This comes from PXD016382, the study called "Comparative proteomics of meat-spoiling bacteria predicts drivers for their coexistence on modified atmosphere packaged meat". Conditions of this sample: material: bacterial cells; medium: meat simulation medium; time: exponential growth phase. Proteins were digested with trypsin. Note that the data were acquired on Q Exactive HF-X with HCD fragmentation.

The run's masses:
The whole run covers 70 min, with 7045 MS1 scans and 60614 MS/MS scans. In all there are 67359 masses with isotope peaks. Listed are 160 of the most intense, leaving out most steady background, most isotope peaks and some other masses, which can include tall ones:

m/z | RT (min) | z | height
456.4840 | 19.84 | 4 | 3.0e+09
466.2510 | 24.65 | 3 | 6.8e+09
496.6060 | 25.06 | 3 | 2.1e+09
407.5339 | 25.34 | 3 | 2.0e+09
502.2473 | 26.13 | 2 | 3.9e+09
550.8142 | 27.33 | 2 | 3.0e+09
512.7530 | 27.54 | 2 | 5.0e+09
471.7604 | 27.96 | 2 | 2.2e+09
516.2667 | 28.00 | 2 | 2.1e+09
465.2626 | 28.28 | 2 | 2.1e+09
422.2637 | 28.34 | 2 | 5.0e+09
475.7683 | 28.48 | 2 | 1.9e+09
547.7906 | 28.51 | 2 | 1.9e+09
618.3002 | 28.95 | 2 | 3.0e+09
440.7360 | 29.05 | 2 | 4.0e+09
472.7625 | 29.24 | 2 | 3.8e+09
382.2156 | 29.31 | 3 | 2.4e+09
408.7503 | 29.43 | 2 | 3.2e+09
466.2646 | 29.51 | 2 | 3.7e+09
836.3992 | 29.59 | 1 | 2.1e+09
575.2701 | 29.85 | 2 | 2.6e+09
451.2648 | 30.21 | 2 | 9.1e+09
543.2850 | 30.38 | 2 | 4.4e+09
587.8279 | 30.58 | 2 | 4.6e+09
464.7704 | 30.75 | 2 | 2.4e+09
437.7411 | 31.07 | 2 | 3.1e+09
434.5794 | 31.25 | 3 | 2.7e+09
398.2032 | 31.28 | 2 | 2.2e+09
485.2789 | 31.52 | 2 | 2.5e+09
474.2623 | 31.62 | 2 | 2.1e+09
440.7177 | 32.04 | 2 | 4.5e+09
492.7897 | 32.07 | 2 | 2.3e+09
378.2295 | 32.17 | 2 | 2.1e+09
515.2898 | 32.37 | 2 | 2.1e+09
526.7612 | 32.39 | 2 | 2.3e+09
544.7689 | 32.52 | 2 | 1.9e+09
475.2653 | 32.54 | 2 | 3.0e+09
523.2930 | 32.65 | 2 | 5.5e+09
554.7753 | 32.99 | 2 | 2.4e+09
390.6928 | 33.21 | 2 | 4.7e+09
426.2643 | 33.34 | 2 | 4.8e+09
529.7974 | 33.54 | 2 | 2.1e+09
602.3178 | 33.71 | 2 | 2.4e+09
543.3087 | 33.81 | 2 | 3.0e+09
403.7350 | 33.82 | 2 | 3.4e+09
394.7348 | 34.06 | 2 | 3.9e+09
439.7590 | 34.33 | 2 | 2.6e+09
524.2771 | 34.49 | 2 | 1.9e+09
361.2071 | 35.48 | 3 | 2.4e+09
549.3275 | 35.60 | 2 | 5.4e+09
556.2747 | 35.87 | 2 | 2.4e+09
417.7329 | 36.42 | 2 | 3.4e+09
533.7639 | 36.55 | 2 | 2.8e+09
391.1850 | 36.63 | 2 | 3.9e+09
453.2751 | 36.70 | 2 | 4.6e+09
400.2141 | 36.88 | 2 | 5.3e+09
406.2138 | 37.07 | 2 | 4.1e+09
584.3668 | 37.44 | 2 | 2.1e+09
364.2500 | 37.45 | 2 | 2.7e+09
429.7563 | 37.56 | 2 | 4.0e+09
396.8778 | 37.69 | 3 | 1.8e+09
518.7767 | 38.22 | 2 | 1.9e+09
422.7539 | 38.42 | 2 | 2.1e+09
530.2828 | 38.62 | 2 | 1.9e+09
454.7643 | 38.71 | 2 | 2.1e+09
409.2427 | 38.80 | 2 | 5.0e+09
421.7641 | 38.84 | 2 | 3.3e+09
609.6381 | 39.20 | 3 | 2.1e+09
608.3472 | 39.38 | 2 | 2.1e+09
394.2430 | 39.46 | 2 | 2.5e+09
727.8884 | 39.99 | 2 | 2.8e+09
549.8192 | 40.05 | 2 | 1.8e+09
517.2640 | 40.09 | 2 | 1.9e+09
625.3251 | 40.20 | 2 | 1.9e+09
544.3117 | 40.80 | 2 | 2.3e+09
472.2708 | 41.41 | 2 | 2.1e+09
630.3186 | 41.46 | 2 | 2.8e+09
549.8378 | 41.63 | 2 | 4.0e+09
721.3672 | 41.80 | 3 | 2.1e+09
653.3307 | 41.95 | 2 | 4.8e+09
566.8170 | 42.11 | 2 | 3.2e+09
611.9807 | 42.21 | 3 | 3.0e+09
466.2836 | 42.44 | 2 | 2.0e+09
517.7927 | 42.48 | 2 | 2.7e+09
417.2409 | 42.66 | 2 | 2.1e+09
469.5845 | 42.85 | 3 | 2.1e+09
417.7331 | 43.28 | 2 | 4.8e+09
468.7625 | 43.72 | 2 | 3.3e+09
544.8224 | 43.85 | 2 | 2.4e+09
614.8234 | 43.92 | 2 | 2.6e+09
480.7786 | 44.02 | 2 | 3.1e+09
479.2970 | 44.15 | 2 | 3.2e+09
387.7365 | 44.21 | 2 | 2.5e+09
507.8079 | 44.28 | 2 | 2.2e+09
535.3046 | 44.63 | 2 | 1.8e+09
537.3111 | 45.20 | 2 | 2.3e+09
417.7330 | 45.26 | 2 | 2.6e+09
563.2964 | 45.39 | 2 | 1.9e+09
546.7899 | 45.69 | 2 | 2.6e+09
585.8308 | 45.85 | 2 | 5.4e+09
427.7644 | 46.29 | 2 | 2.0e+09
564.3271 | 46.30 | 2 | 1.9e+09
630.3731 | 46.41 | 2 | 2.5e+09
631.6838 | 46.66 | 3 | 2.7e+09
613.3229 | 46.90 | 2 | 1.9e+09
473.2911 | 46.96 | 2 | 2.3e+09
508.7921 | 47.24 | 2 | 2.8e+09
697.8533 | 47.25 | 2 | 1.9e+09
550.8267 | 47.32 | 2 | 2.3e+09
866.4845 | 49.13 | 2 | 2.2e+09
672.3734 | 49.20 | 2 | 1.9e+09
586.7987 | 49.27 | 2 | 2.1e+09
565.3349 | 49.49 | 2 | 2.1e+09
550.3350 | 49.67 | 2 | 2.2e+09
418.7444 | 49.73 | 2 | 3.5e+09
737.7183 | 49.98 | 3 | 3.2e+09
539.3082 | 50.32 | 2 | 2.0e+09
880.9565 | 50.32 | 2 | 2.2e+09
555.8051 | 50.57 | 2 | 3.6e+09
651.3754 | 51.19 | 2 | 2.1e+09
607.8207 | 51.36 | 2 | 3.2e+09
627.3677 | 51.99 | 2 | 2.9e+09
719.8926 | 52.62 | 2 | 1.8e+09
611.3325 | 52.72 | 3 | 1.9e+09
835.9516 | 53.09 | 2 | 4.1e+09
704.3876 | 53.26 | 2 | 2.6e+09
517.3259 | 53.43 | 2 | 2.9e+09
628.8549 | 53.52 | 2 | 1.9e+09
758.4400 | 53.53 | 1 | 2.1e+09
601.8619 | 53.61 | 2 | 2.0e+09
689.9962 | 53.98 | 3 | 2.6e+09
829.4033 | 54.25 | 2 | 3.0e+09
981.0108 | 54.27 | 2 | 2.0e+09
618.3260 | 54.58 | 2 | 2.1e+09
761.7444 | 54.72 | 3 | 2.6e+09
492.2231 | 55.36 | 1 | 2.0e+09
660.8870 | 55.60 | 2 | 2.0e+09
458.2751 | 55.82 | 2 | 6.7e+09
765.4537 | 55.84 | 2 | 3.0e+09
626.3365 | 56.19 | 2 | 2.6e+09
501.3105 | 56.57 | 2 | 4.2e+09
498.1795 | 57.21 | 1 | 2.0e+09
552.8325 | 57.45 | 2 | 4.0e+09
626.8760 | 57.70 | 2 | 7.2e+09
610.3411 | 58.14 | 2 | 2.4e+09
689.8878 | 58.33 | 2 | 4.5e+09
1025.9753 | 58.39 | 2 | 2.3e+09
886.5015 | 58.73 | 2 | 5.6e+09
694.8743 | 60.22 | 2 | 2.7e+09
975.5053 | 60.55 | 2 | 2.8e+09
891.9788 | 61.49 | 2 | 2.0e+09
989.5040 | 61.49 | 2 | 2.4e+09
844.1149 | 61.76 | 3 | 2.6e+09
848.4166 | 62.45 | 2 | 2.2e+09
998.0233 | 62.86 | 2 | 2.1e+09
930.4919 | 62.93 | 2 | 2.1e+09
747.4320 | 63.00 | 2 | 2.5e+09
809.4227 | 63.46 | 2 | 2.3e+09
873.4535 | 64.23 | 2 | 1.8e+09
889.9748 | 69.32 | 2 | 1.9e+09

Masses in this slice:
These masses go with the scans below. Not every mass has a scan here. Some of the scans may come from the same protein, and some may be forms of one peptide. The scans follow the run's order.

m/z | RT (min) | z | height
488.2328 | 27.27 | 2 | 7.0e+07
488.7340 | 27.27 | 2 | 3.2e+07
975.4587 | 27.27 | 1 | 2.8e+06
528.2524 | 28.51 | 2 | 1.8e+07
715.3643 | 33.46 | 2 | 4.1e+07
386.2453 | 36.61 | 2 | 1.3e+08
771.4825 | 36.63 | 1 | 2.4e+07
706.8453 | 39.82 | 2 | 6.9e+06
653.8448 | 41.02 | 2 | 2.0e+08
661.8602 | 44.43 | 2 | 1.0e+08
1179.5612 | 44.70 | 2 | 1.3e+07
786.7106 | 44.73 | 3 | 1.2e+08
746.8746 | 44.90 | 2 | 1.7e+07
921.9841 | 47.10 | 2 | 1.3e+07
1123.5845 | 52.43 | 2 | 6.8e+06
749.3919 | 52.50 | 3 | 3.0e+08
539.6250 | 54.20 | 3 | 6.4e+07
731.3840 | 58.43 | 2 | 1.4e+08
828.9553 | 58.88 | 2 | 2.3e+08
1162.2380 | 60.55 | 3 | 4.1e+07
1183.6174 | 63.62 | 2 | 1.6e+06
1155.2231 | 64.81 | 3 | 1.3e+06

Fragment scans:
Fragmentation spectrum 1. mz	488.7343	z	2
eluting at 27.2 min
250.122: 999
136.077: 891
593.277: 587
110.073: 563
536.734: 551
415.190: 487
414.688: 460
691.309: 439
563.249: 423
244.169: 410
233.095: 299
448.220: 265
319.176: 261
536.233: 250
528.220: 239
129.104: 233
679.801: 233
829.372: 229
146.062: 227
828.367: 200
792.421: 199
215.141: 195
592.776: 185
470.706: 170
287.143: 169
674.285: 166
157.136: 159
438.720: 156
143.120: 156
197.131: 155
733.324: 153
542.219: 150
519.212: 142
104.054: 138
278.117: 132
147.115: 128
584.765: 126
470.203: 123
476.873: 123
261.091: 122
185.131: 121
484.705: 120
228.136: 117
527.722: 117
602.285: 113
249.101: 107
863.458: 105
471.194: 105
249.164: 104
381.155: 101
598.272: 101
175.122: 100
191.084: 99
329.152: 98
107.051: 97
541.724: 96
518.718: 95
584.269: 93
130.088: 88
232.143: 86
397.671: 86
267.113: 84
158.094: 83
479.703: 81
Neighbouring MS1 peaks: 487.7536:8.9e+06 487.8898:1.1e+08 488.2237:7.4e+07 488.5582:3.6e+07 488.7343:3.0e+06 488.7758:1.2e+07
Top candidate: EIMENDPK as its M+1 isotope
ID confidence: 0.65
Source protein: Uncharacterized protein (KIJ12_01790, A0A9Q3SWK7), if the peptide is right
Fragment matches:
M immonium	104.054
y1-H2O	129.104
y1-NH3	130.088
y1	147.115
a2	215.141
y2	244.169
y7-NH3++	415.190
y5-H2O	584.269
y5	602.285
y6	733.324
y7-NH3	829.372

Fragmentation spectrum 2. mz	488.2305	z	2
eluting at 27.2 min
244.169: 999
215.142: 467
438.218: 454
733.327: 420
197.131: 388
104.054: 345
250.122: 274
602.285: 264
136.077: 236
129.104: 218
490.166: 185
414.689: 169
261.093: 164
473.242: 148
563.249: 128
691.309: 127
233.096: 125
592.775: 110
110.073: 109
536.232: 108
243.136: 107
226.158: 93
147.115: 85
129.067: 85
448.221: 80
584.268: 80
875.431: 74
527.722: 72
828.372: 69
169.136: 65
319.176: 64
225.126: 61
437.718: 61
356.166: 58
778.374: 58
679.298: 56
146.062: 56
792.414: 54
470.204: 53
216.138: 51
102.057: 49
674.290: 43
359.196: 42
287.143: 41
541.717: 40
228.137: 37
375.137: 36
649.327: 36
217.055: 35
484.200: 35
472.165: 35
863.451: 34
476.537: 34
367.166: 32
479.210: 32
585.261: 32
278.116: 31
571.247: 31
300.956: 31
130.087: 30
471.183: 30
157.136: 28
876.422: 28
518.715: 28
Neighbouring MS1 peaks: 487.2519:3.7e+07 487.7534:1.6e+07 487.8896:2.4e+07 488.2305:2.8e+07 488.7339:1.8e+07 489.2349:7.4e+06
Top candidate: EIMENDPK
ID confidence: 0.99
Source protein: Uncharacterized protein (KIJ12_01790, A0A9Q3SWK7)
Fragment matches:
a1	102.057
M immonium	104.054
y1-H2O	129.104
y1-NH3	130.087
y1	147.115
a2	215.142
b2-H2O	225.126
y2-H2O	226.158
ME-CO internal	233.096
b2	243.136
y2	244.169
ME internal	261.093
b3-H2O	356.166
y3	359.196
y6++	367.166
MEN internal	375.137
y4	473.242
MEND internal	490.166
y5-H2O	584.268
y5-NH3	585.261
y5	602.285
y6	733.327
Looks chimeric with: NYLNEHQDESGR, 3+, precursor 487.89. Ions: b2 278.116, y3 319.176, y4 448.221, y5 563.249, y6 691.309, y7 828.372

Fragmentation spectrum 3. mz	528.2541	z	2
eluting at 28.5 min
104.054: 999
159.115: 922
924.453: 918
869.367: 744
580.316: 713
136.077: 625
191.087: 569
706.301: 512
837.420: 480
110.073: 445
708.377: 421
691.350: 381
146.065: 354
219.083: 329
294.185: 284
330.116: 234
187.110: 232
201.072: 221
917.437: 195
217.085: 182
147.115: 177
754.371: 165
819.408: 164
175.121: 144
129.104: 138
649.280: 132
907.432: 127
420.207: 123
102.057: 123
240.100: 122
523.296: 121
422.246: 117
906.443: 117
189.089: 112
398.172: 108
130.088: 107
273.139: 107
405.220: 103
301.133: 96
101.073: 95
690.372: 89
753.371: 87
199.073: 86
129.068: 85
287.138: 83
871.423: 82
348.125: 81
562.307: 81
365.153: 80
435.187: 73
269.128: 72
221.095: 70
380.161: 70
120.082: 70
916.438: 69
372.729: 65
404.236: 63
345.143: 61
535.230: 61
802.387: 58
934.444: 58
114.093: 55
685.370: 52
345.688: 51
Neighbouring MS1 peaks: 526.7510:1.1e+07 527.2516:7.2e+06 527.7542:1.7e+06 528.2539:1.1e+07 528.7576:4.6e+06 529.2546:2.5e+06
Top candidate: MSEQGTQFK
ID confidence: 0.99
Source protein: Uncharacterized protein (KIJ12_01790, A0A9Q3SWK7)
Fragment matches:
Q immonium	101.073
E immonium	102.057
M immonium	104.054
F immonium	120.082
y1-H2O	129.104
y1-NH3	130.088
y1	147.115
SE-CO internal	189.089
a2	191.087
SE-H2O internal	199.073
b2-H2O	201.072
SE internal	217.085
b2	219.083
QGT-H2O internal	269.128
QGT internal	287.138
y2	294.185
b3-H2O	330.116
SEQ internal	345.143
y6-H2O++	345.688
b3	348.125
y3-H2O	404.236
y3-NH3	405.220
y3	422.246
y4	523.296
y5-H2O	562.307
y5	580.316
y6-H2O	690.372
y6-NH3	691.350
y6	708.377
y7-H2O	819.408
y7	837.420
y8-H2O	906.443
y8-NH3	907.432
y8	924.453

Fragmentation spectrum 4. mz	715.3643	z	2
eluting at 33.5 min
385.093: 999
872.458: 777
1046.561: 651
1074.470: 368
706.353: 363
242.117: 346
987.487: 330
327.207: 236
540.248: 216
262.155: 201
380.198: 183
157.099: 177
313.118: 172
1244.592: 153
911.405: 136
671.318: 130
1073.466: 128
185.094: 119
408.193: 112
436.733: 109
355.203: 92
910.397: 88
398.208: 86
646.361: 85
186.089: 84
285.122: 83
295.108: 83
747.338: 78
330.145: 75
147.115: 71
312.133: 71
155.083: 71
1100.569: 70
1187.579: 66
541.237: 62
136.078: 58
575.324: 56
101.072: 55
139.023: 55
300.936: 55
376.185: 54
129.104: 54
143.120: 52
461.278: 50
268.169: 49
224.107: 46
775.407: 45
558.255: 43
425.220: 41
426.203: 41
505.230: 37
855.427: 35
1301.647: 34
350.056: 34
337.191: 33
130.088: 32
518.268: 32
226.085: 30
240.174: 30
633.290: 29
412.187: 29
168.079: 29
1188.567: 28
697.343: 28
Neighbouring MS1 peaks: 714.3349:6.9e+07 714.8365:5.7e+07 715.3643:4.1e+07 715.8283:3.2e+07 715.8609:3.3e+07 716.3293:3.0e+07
Top candidate: QGGSIDPEANSNLK
ID confidence: 0.90
Source protein: Probable transcriptional regulatory protein C122C_0679 (C122C_0679, A0ABP2B550)
Fragment matches:
a1	101.072
y1-H2O	129.104
y1-NH3	130.088
y1	147.115
b2-H2O	168.079
b2	186.089
b3-NH3	226.085
b4-H2O	312.133
b4-NH3	313.118
b4	330.145
PEAN internal	412.187
b5-H2O	425.220
b5-NH3	426.203
y8++	436.733
y4	461.278
b6-H2O	540.248
b6-NH3	541.237
b6	558.255
y5	575.324
y6	646.361
precursor-H2O++	706.353
y7	775.407
y8-NH3	855.427
y8	872.458
y9	987.487
y10	1100.569
y13	1301.647

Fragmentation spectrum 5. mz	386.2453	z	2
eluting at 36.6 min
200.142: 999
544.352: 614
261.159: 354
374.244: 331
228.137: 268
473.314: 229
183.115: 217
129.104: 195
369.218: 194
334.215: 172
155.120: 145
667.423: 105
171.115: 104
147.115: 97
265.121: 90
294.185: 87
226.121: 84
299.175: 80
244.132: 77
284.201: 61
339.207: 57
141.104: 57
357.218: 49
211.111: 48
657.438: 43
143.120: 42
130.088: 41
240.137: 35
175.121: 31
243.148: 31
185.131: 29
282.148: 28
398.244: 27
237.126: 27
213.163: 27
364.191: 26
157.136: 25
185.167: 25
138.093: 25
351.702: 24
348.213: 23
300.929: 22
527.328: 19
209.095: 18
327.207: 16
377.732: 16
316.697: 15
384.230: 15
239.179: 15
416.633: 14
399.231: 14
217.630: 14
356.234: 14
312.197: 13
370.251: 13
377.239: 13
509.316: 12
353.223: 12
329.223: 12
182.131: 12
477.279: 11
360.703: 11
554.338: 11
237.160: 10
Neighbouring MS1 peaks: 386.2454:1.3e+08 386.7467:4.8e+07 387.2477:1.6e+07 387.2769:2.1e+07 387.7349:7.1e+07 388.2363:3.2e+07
Top candidate: NLAVLNK
ID confidence: 0.99
Source protein: Uncharacterized protein (KIJ12_01790, A0A9Q3SWK7)
Fragment matches:
y1-H2O	129.104
y1-NH3	130.088
AV-CO internal	143.120
y1	147.115
LA-CO internal	157.136
AV internal	171.115
LA internal	185.131
VL-CO internal	185.167
a2	200.142
b2-NH3	211.111
VL internal	213.163
b2	228.137
y4++	237.160
y2-H2O	243.148
y2-NH3	244.132
y2	261.159
b3-NH3	282.148
LAV internal	284.201
b3	299.175
VLN internal	327.207
y6++	329.223
y3-H2O	356.234
y3-NH3	357.218
a4	370.251
y3	374.244
precursor-H2O++	377.239
precursor-NH3++	377.732
b4	398.244
y4	473.314
y5-NH3	527.328
y5	544.352
y6	657.438

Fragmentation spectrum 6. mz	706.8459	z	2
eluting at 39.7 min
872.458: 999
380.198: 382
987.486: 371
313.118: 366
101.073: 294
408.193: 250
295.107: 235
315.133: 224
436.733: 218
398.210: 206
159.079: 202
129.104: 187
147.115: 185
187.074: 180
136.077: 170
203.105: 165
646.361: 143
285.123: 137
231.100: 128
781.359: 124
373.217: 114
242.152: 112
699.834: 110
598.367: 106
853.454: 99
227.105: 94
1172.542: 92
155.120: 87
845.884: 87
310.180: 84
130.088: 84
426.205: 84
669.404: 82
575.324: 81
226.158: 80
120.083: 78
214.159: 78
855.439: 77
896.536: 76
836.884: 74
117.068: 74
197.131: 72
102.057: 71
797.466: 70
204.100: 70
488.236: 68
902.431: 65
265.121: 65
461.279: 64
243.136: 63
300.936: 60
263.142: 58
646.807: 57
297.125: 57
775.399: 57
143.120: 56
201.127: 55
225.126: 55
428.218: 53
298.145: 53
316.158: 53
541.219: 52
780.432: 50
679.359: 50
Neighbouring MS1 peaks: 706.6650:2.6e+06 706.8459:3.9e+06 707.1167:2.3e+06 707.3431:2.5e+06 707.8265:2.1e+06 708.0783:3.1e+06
Relative to scan 4, the neutral mass is about 17.04 Da lighter. Shared peaks include scan 4's y1, y4, y5, y6, y7, y8, y8++ and y9.
Top candidate: [-17.0265]-QGGSIDPEANSNLK
ID confidence: 0.99
Source protein: Probable transcriptional regulatory protein C122C_0679 (C122C_0679, A0ABP2B550)
Fragment matches:
Q immonium	101.073
E immonium	102.057
y1-H2O	129.104
y1-NH3	130.088
y1	147.115
a4	285.123
b4-H2O	295.107
EAN-H2O internal	297.125
PEA internal	298.145
b4	313.118
EAN internal	315.133
a5	398.210
b5-H2O	408.193
b5	426.205
y8-NH3++	428.218
y8++	436.733
y4	461.279
y5	575.324
y6	646.361
y7	775.399
y8-NH3	855.439
y8	872.458
y9	987.486

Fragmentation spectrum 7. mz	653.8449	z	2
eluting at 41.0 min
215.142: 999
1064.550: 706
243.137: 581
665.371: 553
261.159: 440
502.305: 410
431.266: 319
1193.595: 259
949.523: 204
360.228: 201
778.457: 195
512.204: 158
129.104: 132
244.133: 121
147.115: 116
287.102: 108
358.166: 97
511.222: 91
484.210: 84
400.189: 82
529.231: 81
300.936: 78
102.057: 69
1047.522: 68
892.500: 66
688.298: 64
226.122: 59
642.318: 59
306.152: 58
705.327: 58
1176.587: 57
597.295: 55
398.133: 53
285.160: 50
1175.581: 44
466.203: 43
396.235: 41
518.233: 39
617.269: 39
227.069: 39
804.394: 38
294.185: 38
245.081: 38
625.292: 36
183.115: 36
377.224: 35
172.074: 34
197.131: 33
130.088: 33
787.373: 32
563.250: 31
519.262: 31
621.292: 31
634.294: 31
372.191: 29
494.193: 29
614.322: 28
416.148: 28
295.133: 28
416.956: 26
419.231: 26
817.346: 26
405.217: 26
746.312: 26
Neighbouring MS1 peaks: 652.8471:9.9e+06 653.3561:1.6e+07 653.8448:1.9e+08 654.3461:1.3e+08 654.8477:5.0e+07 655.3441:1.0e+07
Top candidate: IEDGNLYAAVNK
ID confidence: 0.99
Source protein: Uncharacterized protein (KIJ12_01790, A0A9Q3SWK7)
Fragment matches:
E immonium	102.057
y1-H2O	129.104
y1-NH3	130.088
y1	147.115
GN internal	172.074
a2	215.142
ED-H2O internal	227.069
b2	243.137
y2-NH3	244.133
ED internal	245.081
y2	261.159
GNL internal	285.160
DGN internal	287.102
b3	358.166
y3	360.228
DGNL internal	400.189
YAAV internal	405.217
EDGN internal	416.148
LYAA internal	419.231
y4	431.266
y5	502.305
b5-H2O	511.222
b5-NH3	512.204
b5	529.231
y11++	597.295
a6	614.322
b6-NH3	625.292
b6	642.318
y6	665.371
y7	778.457
b7-H2O	787.373
y8	892.500
y9	949.523
y10-NH3	1047.522
y10	1064.550
y11-H2O	1175.581
y11-H2O iso1	1176.587
y11	1193.595

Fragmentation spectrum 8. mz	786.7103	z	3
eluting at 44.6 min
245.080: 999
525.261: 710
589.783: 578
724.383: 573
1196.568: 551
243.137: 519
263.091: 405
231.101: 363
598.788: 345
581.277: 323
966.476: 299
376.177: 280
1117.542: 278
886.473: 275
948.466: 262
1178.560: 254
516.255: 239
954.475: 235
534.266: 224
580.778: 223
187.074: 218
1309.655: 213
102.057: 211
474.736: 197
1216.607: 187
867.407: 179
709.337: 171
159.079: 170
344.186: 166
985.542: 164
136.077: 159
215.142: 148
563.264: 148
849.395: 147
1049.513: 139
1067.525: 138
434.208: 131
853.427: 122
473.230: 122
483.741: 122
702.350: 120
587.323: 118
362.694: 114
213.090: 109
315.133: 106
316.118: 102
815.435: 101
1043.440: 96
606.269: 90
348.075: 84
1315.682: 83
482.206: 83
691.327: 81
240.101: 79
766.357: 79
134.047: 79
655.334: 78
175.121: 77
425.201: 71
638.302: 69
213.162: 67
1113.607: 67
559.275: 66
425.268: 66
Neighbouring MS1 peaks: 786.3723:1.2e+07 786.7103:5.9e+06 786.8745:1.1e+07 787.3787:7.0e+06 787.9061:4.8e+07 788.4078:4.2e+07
Top candidate: DAEQQDDQIVVYTEPSDLHR
ID confidence: 0.99
Source protein: Probable transcriptional regulatory protein C122C_0679 (C122C_0679, A0ABP2B550)
Fragment matches:
E immonium	102.057
Y immonium	136.077
a2	159.079
y1	175.121
b2	187.074
b3	316.118
y6++	362.694
y3	425.268
y9++	559.275
y6	724.383
y7	853.427
y8	954.475
b9	1043.440
y9	1117.542
y10	1216.607
y11	1315.682
Looks chimeric with: EGGHTVGAGTVTEIED, 2+, precursor 786.37. Ions: y1 134.047, y2 263.091, y3 376.177, b5 482.206, b6 581.277, y5 606.269, b8 709.337, b9 766.357, b10 867.407, b11 966.476, b12 1067.525, b13 1196.568, b14 1309.655

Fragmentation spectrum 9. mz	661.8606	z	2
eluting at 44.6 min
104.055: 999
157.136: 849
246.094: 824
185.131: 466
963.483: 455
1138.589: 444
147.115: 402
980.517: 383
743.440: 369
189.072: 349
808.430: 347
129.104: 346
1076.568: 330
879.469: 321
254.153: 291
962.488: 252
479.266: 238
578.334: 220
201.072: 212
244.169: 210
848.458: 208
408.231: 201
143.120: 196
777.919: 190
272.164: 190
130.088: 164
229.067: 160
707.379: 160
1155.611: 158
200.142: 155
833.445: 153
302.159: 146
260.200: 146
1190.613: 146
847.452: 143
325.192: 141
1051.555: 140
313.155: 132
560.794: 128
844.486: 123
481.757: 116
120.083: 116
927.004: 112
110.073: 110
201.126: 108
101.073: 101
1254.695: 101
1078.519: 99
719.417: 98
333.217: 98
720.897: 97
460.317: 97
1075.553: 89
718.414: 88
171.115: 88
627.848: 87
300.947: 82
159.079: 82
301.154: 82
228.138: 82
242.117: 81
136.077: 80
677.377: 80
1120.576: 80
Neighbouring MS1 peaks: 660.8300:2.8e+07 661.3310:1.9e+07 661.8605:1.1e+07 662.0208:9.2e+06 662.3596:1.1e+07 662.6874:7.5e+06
Top candidate: ALSATATEVANFK
ID confidence: 0.99
Source protein: Uncharacterized protein (KIJ12_01790, A0A9Q3SWK7)
Fragment matches:
F immonium	120.083
y1-H2O	129.104
y1-NH3	130.088
VA-CO internal	143.120
y1	147.115
a2	157.136
SA internal	159.079
VA internal	171.115
b2	185.131
LS internal	201.126
a3	244.169
b3-H2O	254.153
b3	272.164
b4-H2O	325.192
y3	408.231
y4	479.266
y9-H2O++	481.757
y11-H2O++	560.794
y5	578.334
y6	707.379
y7	808.430
y8	879.469
y9-NH3	963.483
y9	980.517
y10	1051.555
y11-H2O	1120.576
y11	1138.589

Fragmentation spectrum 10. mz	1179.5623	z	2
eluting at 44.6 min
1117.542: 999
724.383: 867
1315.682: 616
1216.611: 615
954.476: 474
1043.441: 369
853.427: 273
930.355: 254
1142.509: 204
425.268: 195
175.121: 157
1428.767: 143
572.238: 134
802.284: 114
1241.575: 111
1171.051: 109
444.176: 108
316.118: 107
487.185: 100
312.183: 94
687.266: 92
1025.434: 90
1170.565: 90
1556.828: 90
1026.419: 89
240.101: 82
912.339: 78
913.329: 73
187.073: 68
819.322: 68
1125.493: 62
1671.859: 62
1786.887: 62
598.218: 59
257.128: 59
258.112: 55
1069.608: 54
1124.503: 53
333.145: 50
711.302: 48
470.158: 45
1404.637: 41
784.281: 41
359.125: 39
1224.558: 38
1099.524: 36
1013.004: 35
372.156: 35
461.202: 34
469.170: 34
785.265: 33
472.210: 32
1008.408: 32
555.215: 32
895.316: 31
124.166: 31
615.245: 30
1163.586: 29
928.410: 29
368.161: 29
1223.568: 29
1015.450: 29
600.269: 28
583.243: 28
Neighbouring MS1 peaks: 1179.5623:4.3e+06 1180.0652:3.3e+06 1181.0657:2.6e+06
Same neutral mass as scan 8, at another charge and at about the same time. Shared peaks include scan 8's y1, y3, y6, y7, y8, y9, y10 and y11.
Top candidate: DAEQQDDQIVVYTEPSDLHR
ID confidence: 0.99
Source protein: Probable transcriptional regulatory protein C122C_0679 (C122C_0679, A0ABP2B550)
Fragment matches:
y1	175.121
b2	187.073
EQ-H2O internal	240.101
QQ internal	257.128
EQ internal	258.112
y2	312.183
b3	316.118
QDD internal	359.125
QQD internal	372.156
y3	425.268
b4	444.176
DDQI internal	472.210
QQDD internal	487.185
b5-NH3	555.215
b5	572.238
b6	687.266
y6	724.383
b7-H2O	784.281
b7-NH3	785.265
y7	853.427
b8-H2O	912.339
b8-NH3	913.329
b8	930.355
y8	954.476
y17-H2O++	1013.004
a9	1015.450
b9-H2O	1025.434
b9-NH3	1026.419
b9	1043.441
y9-H2O	1099.524
y9	1117.542
b10-H2O	1124.503
b10-NH3	1125.493
b10	1142.509
precursor-H2O++	1170.565
precursor-NH3++	1171.051
y10	1216.611
b11-H2O	1223.568
b11-NH3	1224.558
b11	1241.575
y11	1315.682
b12	1404.637
y12	1428.767
y13	1556.828
y14	1671.859
y15	1786.887

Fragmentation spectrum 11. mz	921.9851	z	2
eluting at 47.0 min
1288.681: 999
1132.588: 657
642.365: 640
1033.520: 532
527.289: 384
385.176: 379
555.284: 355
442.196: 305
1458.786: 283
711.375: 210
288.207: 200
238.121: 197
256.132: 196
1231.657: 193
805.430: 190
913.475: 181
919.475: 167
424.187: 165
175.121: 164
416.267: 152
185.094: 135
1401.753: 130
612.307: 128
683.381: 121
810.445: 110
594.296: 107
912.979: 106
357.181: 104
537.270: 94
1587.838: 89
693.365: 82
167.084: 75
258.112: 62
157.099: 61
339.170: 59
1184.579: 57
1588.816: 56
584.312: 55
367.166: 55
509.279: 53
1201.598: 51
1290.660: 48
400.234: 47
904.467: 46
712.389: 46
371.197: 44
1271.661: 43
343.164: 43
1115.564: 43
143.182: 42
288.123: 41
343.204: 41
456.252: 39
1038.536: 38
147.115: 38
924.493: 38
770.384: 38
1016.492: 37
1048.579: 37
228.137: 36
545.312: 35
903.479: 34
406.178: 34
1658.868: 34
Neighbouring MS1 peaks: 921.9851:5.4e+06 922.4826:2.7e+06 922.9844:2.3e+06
Top candidate: not identified

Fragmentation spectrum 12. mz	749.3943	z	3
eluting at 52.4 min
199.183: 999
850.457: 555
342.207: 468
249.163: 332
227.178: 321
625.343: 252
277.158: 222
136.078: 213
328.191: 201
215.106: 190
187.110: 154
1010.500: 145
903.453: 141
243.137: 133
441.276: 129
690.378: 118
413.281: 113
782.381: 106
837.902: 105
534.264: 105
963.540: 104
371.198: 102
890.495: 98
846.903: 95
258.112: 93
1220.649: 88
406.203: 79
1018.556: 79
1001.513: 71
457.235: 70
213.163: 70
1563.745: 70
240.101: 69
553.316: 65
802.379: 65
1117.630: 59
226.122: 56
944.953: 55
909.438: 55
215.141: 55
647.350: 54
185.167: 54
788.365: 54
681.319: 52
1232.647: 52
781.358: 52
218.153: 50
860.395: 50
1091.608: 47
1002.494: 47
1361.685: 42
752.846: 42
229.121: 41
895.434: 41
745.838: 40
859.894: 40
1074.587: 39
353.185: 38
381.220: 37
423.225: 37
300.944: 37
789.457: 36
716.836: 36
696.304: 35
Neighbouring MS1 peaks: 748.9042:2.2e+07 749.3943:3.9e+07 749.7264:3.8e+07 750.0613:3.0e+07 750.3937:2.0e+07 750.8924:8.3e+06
Top candidate: LIDVLESDEDVQTVHHNVAL
ID confidence: 0.99
Source protein: Probable transcriptional regulatory protein C122C_0679 (C122C_0679, A0ABP2B550)
Fragment matches:
VL-CO internal	185.167
DV-CO internal	187.110
a2	199.183
VL internal	213.163
DV internal	215.106
LE-CO internal	215.141
b2	227.178
ID internal	229.121
LE internal	243.137
y5++	277.158
IDV internal	328.191
b3	342.207
a4	413.281
b4	441.276
DVLE internal	457.235
y5	553.316
y6	690.378
y14++	782.381
y7	789.457
y15-H2O++	837.902
y15++	846.903
y8	890.495
y16++	903.453
y9-NH3	1001.513
y18++	1010.500
y9	1018.556
y10	1117.630
y11	1232.647
y12	1361.685
y14	1563.745
Looks chimeric with: YLEQLPQPFYAK, 2+, precursor 748.90. Ions: y2 218.153, y3 381.220, b3 406.203, b4 534.264, y5 625.343, b5 647.350, y7 850.457, y8 963.540, y9 1091.608, y10 1220.649

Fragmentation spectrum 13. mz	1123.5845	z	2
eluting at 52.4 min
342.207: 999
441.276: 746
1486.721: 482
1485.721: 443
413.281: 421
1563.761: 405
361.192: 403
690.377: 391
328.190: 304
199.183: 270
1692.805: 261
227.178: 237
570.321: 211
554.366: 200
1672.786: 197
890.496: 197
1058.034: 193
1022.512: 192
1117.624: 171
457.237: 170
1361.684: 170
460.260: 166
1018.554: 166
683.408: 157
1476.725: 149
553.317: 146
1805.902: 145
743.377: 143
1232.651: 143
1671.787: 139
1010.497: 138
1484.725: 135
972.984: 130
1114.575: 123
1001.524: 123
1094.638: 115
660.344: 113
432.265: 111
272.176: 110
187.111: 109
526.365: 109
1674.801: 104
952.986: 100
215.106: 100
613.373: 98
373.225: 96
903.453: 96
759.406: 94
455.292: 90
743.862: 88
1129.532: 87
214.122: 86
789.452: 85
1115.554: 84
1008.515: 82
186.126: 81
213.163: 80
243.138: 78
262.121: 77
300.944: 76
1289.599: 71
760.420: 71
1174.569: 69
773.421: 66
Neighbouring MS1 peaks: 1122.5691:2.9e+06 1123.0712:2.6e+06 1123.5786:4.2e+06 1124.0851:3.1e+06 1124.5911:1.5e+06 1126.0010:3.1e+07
The same neutral mass as scan 12, in a different charge state and at about the same time. Shared peaks include scan 12's y8, y9, y10, y11, y12, y14, y16++ and y18++.
Top candidate: LIDVLESDEDVQTVHHNVAL
ID confidence: 0.99
Source protein: Probable transcriptional regulatory protein C122C_0679 (C122C_0679, A0ABP2B550)
Fragment matches:
NV-CO internal	186.126
DV-CO internal	187.111
a2	199.183
VL internal	213.163
NV internal	214.122
DV internal	215.106
b2	227.178
LE internal	243.138
IDV internal	328.190
b3	342.207
a4	413.281
b4	441.276
DVLE internal	457.237
a5	526.365
y5	553.317
b5	554.366
b6	683.408
y6	690.377
y7	789.452
y8	890.496
y16++	903.453
y17++	952.986
b17++	972.984
y9-NH3	1001.524
y18++	1010.497
y9	1018.554
b18++	1022.512
b19++	1058.034
precursor-H2O++	1114.575
y10	1117.624
b10	1129.532
y11	1232.651
y12	1361.684
y13	1476.725
y14	1563.761
y15-H2O	1674.801
y15	1692.805
y16	1805.902
Looks chimeric with: VFNVLGEPVDNNGDISAETPR, 2+, precursor 1122.06. Ions: y2 272.176, b3 361.192, y3 373.225, b4 460.260, y6 660.344, y7 773.421, y14 1484.725

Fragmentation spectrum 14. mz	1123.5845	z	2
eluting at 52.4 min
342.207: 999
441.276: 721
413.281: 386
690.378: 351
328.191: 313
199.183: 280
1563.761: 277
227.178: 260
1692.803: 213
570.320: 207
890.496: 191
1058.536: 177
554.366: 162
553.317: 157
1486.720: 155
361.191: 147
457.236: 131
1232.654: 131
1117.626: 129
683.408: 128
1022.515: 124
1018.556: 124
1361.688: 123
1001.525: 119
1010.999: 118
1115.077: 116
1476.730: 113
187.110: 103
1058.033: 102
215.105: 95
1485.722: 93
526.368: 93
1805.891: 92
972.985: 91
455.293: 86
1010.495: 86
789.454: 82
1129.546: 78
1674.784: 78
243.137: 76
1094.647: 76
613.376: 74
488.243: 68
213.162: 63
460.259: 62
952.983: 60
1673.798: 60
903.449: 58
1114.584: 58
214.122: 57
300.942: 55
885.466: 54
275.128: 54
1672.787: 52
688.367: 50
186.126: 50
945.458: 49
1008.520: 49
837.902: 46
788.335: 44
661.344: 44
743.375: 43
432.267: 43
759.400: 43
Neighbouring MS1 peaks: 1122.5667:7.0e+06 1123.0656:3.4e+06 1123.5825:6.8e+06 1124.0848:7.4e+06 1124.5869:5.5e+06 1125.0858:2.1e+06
Same precursor as scan 13 and at about the same time. Shared peaks include scan 13's y12, y13, y14, y15, y16, y16++, y17++ and y18++.
Top candidate: LIDVLESDEDVQTVHHNVAL
ID confidence: 0.99
Source protein: Probable transcriptional regulatory protein C122C_0679 (C122C_0679, A0ABP2B550)
Fragment matches:
NV-CO internal	186.126
DV-CO internal	187.110
a2	199.183
VL internal	213.162
NV internal	214.122
DV internal	215.105
b2	227.178
LE internal	243.137
HH internal	275.128
IDV internal	328.191
b3	342.207
a4	413.281
b4	441.276
DVLE internal	457.236
VHHN internal	488.243
a5	526.368
y5	553.317
b5	554.366
b6	683.408
y6	690.378
y7	789.454
y15-H2O++	837.902
b8	885.466
y8	890.496
y16++	903.449
y17++	952.983
b17++	972.985
y9-NH3	1001.525
y18++	1010.495
y18++ iso1	1010.999
y9	1018.556
b18++	1022.515
b19++	1058.033
y19-NH3++	1058.536
precursor-H2O++	1114.584
precursor-NH3++	1115.077
y10	1117.626
b10	1129.546
y11	1232.654
y12	1361.688
y13	1476.730
y14	1563.761
y15-H2O	1674.784
y15	1692.803
y16	1805.891

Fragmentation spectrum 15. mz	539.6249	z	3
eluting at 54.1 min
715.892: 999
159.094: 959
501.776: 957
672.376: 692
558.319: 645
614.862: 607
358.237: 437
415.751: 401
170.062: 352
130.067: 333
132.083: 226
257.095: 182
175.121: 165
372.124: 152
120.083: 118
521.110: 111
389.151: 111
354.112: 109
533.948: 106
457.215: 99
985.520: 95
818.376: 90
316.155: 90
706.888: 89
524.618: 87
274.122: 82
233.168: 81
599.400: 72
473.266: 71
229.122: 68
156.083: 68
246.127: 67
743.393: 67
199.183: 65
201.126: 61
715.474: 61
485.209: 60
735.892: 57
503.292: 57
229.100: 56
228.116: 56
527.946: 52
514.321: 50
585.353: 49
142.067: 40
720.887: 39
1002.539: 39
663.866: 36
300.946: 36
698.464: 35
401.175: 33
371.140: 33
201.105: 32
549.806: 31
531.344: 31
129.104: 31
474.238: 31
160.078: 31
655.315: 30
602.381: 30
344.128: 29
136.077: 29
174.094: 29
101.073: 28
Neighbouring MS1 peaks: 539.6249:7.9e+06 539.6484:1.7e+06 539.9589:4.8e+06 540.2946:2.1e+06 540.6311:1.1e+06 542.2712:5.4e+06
Top candidate: WSDLIGDDLASLRR
ID confidence: 0.99
Source protein: Uncharacterized protein (KIJ12_01790, A0A9Q3SWK7)
Fragment matches:
W immonium	159.094
y1	175.121
SL internal	201.126
DL internal	229.122
a2	246.127
b2	274.122
SDL internal	316.155
y6++	358.237
b3-H2O	371.140
b3	389.151
y7++	415.751
y8++	473.266
y9++	501.776
y4-NH3	514.321
y4	531.344
precursor-NH3+++	533.948
y10-NH3++	549.806
y10++	558.319
y5-NH3	585.353
y5	602.381
y11++	614.862
y12-NH3++	663.866
y12++	672.376
y13-H2O++	706.888
y13++	715.892
y9-NH3	985.520
y9	1002.539

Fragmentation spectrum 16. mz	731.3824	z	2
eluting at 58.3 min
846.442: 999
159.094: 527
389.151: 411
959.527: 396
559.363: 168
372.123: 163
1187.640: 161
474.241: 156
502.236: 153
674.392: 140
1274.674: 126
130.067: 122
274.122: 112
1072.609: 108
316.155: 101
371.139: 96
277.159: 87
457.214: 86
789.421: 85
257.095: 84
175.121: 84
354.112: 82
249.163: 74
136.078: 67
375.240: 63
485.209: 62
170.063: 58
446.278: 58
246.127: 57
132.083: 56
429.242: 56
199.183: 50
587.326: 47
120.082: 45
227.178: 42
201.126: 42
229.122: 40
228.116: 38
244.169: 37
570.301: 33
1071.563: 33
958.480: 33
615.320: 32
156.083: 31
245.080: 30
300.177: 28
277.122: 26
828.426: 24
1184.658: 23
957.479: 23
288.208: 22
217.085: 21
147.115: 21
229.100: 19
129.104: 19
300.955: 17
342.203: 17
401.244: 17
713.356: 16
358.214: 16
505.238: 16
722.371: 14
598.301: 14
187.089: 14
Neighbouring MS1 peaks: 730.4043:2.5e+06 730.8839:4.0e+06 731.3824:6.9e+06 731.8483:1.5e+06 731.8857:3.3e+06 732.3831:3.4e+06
Top candidate: WSDLIGDDLASLR as its M+1 isotope
ID confidence: 0.99
Source protein: Uncharacterized protein (KIJ12_01790, A0A9Q3SWK7)
Fragment matches:
W immonium	159.094
y1	175.121
LI-CO internal	199.183
SL internal	201.126
LI internal	227.178
DL internal	229.122
a2	246.127
b2	274.122
y2	288.208
SDL internal	316.155
y3-NH3	358.214
b3-H2O	371.139
y3	375.240
b3	389.151
SDLI internal	429.242
y4	446.278
a4	474.241
b4	502.236
y5	559.363
a5	587.326
b5	615.320
y6	674.392
precursor-NH3++	722.371
y7	789.421
y8-H2O	828.426
y8	846.442
y9	959.527
y10	1072.609
y11	1187.640
y12	1274.674

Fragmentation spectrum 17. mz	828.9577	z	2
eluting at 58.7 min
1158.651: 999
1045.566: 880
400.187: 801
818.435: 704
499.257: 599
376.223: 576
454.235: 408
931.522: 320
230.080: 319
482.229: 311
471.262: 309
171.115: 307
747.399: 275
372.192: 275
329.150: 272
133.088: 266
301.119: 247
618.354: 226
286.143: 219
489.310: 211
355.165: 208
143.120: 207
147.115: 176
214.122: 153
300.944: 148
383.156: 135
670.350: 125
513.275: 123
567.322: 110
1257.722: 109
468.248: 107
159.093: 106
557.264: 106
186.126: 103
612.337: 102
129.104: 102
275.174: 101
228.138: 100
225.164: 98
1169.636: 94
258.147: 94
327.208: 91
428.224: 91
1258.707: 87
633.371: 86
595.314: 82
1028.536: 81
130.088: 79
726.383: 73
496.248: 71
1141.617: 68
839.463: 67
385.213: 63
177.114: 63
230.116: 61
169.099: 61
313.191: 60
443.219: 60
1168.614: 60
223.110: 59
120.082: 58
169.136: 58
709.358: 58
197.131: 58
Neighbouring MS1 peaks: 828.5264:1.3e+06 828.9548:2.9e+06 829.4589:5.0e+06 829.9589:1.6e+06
Top candidate: VADNVINLAEEITQK
ID confidence: 0.99
Source protein: Uncharacterized protein (KIJ12_01790, A0A9Q3SWK7)
Fragment matches:
y1-H2O	129.104
y1-NH3	130.088
a2	143.120
y1	147.115
b2	171.115
NV-CO internal	186.126
NV internal	214.122
IN internal	228.138
DN internal	230.080
TQ internal	230.116
a3	258.147
y2	275.174
b3	286.143
ADN internal	301.119
NVI internal	327.208
DNV internal	329.150
a4	372.192
y3	376.223
b4-NH3	383.156
b4	400.187
LAEE internal	443.219
a5	471.262
b5-NH3	482.229
y4	489.310
b5	499.257
b6-NH3	595.314
b6	612.337
y5	618.354
b7-NH3	709.358
b7	726.383
y6	747.399
y7	818.435
y8	931.522
y9-NH3	1028.536
y9	1045.566
y10-NH3	1141.617
y10	1158.651
y11	1257.722

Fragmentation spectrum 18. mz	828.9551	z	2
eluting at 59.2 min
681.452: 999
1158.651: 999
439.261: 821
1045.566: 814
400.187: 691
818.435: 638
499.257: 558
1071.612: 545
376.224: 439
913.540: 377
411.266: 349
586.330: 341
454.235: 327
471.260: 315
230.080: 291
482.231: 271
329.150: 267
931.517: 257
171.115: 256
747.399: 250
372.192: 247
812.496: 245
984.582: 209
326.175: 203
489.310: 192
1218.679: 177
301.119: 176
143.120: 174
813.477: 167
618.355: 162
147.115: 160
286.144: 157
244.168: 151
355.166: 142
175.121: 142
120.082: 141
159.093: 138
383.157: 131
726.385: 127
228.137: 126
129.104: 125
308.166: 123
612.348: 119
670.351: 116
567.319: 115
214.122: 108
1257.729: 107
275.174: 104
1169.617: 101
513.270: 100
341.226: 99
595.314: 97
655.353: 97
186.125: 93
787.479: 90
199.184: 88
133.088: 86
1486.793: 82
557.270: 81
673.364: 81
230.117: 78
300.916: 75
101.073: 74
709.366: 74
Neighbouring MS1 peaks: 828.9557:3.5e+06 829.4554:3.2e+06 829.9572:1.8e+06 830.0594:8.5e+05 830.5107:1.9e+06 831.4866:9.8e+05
Same precursor as scan 17 and at about the same time. Recurring here: scan 17's y4, y5, y6, y7, y8, y9, y10 and y11.
Top candidate: VADNVINLAEEITQK
ID confidence: 0.99
Source protein: Uncharacterized protein (KIJ12_01790, A0A9Q3SWK7)
Fragment matches:
Q immonium	101.073
y1-H2O	129.104
a2	143.120
y1	147.115
b2	171.115
NV-CO internal	186.125
NV internal	214.122
IN internal	228.137
DN internal	230.080
TQ internal	230.117
y2	275.174
b3	286.144
ADN internal	301.119
DNV internal	329.150
a4	372.192
y3	376.224
b4-NH3	383.157
b4	400.187
a5	471.260
b5-NH3	482.231
y4	489.310
b5	499.257
b6-NH3	595.314
b6	612.348
y5	618.355
b7-NH3	709.366
b7	726.385
y6	747.399
y7	818.435
y8	931.517
y9	1045.566
y10	1158.651
y11	1257.729
y13	1486.793

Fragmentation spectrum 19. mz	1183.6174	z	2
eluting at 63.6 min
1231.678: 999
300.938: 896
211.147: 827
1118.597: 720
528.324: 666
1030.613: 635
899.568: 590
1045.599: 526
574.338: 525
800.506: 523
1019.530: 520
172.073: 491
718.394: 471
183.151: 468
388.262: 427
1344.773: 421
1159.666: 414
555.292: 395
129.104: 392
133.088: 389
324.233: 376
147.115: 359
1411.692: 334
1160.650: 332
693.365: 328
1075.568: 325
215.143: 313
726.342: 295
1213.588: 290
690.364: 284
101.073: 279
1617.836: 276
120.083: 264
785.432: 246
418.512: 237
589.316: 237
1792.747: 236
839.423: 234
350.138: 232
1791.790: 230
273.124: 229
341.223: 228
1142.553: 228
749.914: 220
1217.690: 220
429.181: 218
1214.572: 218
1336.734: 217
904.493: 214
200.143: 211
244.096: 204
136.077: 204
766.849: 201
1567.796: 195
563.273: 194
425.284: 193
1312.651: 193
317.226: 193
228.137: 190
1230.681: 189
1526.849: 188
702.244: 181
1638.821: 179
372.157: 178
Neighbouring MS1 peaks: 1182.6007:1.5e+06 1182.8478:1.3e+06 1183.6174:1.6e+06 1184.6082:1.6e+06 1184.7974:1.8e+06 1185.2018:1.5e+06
Top candidate: YEGFGPNGSLIIVDTLTSNVNR
ID confidence: 0.90
Source protein: Probable transcriptional regulatory protein C122C_0679 (C122C_0679, A0ABP2B550)
Fragment matches:
F immonium	120.083
Y immonium	136.077
b3	350.138
y5	589.316
y6	690.364
y7-H2O	785.432
y8	904.493
y9	1019.530
y10	1118.597
y11	1231.678
y12	1344.773

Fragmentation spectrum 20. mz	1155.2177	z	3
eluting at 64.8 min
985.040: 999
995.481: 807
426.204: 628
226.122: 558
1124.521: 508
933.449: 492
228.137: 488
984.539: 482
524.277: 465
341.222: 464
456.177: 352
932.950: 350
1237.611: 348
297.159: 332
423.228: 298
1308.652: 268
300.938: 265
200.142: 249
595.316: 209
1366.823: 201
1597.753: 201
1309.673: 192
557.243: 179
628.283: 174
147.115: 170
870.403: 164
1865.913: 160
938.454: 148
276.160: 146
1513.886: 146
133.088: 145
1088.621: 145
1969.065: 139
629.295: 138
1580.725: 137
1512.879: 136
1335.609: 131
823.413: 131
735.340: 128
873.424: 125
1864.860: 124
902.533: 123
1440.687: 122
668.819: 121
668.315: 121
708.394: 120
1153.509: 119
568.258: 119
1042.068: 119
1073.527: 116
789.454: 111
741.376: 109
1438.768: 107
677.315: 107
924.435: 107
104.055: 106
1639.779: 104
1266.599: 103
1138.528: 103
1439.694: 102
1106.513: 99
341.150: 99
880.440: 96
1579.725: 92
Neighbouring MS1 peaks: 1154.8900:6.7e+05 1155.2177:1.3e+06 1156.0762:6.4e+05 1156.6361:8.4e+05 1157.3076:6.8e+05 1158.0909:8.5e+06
Top candidate: QSGVSEFSTTEISMLPQAEMALEGDDLATFEK as its M+2 isotope
ID confidence: 0.95
Source protein: Probable transcriptional regulatory protein C122C_0679 (C122C_0679, A0ABP2B550)
Fragment matches:
M immonium	104.055
y1	147.115
y2	276.160
PQA internal	297.159
y3	423.228
PQAE internal	426.204
y4	524.277
PQAEM internal	557.243
y5	595.316
PQAEMA internal	628.283
y6	708.394
b7	735.340
y7	823.413
y17-NH3++	924.435
y17++	932.950
y17++ iso1	933.449
y8	938.454
y9	995.481
y10-H2O	1106.513
y10	1124.521
b11	1153.509
y11	1237.611
b12	1266.599
y12	1308.652
b13-H2O	1335.609
y13	1439.694
y13 iso1	1440.687
b15-H2O	1579.725
b15-NH3	1580.725
b15	1597.753
y15	1639.779
y17	1864.860

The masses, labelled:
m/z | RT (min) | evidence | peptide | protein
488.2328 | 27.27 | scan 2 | EIMENDPK | Uncharacterized protein (A0A9Q3SWK7)
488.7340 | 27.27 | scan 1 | EIMENDPK as its M+1 isotope (uncertain) | Uncharacterized protein (A0A9Q3SWK7), if the peptide is right
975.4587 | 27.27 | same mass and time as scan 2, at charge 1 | EIMENDPK | Uncharacterized protein (A0A9Q3SWK7)
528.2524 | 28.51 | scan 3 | MSEQGTQFK | Uncharacterized protein (A0A9Q3SWK7)
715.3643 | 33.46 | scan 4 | QGGSIDPEANSNLK | Probable transcriptional regulatory protein C122C_0679 (A0ABP2B550)
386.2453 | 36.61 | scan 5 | NLAVLNK | Uncharacterized protein (A0A9Q3SWK7)
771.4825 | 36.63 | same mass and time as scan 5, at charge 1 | NLAVLNK | Uncharacterized protein (A0A9Q3SWK7)
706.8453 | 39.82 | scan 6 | [-17.0265]-QGGSIDPEANSNLK | Probable transcriptional regulatory protein C122C_0679 (A0ABP2B550)
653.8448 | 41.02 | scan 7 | IEDGNLYAAVNK | Uncharacterized protein (A0A9Q3SWK7)
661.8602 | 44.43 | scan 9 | ALSATATEVANFK | Uncharacterized protein (A0A9Q3SWK7)
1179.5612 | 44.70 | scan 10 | DAEQQDDQIVVYTEPSDLHR | Probable transcriptional regulatory protein C122C_0679 (A0ABP2B550)
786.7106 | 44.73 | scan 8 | DAEQQDDQIVVYTEPSDLHR | Probable transcriptional regulatory protein C122C_0679 (A0ABP2B550)
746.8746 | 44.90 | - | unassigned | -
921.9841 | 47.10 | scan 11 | unassigned | -
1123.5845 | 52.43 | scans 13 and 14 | LIDVLESDEDVQTVHHNVAL | Probable transcriptional regulatory protein C122C_0679 (A0ABP2B550)
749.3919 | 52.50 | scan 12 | LIDVLESDEDVQTVHHNVAL | Probable transcriptional regulatory protein C122C_0679 (A0ABP2B550)
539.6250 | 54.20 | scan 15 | WSDLIGDDLASLRR | Uncharacterized protein (A0A9Q3SWK7)
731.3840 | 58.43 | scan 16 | WSDLIGDDLASLR as its M+1 isotope | Uncharacterized protein (A0A9Q3SWK7)
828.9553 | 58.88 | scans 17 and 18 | VADNVINLAEEITQK | Uncharacterized protein (A0A9Q3SWK7)
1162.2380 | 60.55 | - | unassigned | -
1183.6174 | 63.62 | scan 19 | YEGFGPNGSLIIVDTLTSNVNR | Probable transcriptional regulatory protein C122C_0679 (A0ABP2B550)
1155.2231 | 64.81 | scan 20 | QSGVSEFSTTEISMLPQAEMALEGDDLATFEK as its M+2 isotope | Probable transcriptional regulatory protein C122C_0679 (A0ABP2B550)

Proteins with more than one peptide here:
- Scans 2, 3, 5, 7, 9, 15, 16, 17 and 18: 8 peptides of Uncharacterized protein (KIJ12_01790, A0A9Q3SWK7). These scans cover residues 1-9, 11-23, 28-39, 42-70 and 78-92 of its 99 residues. Scan 1 may belong here too.
- Scans 4, 6, 8, 10, 12, 13, 14, 19 and 20: 5 peptides of Probable transcriptional regulatory protein C122C_0679 (C122C_0679, A0ABP2B550). These scans cover residues 36-49, 85-106, 161-180 and 187-238 of its 238 residues.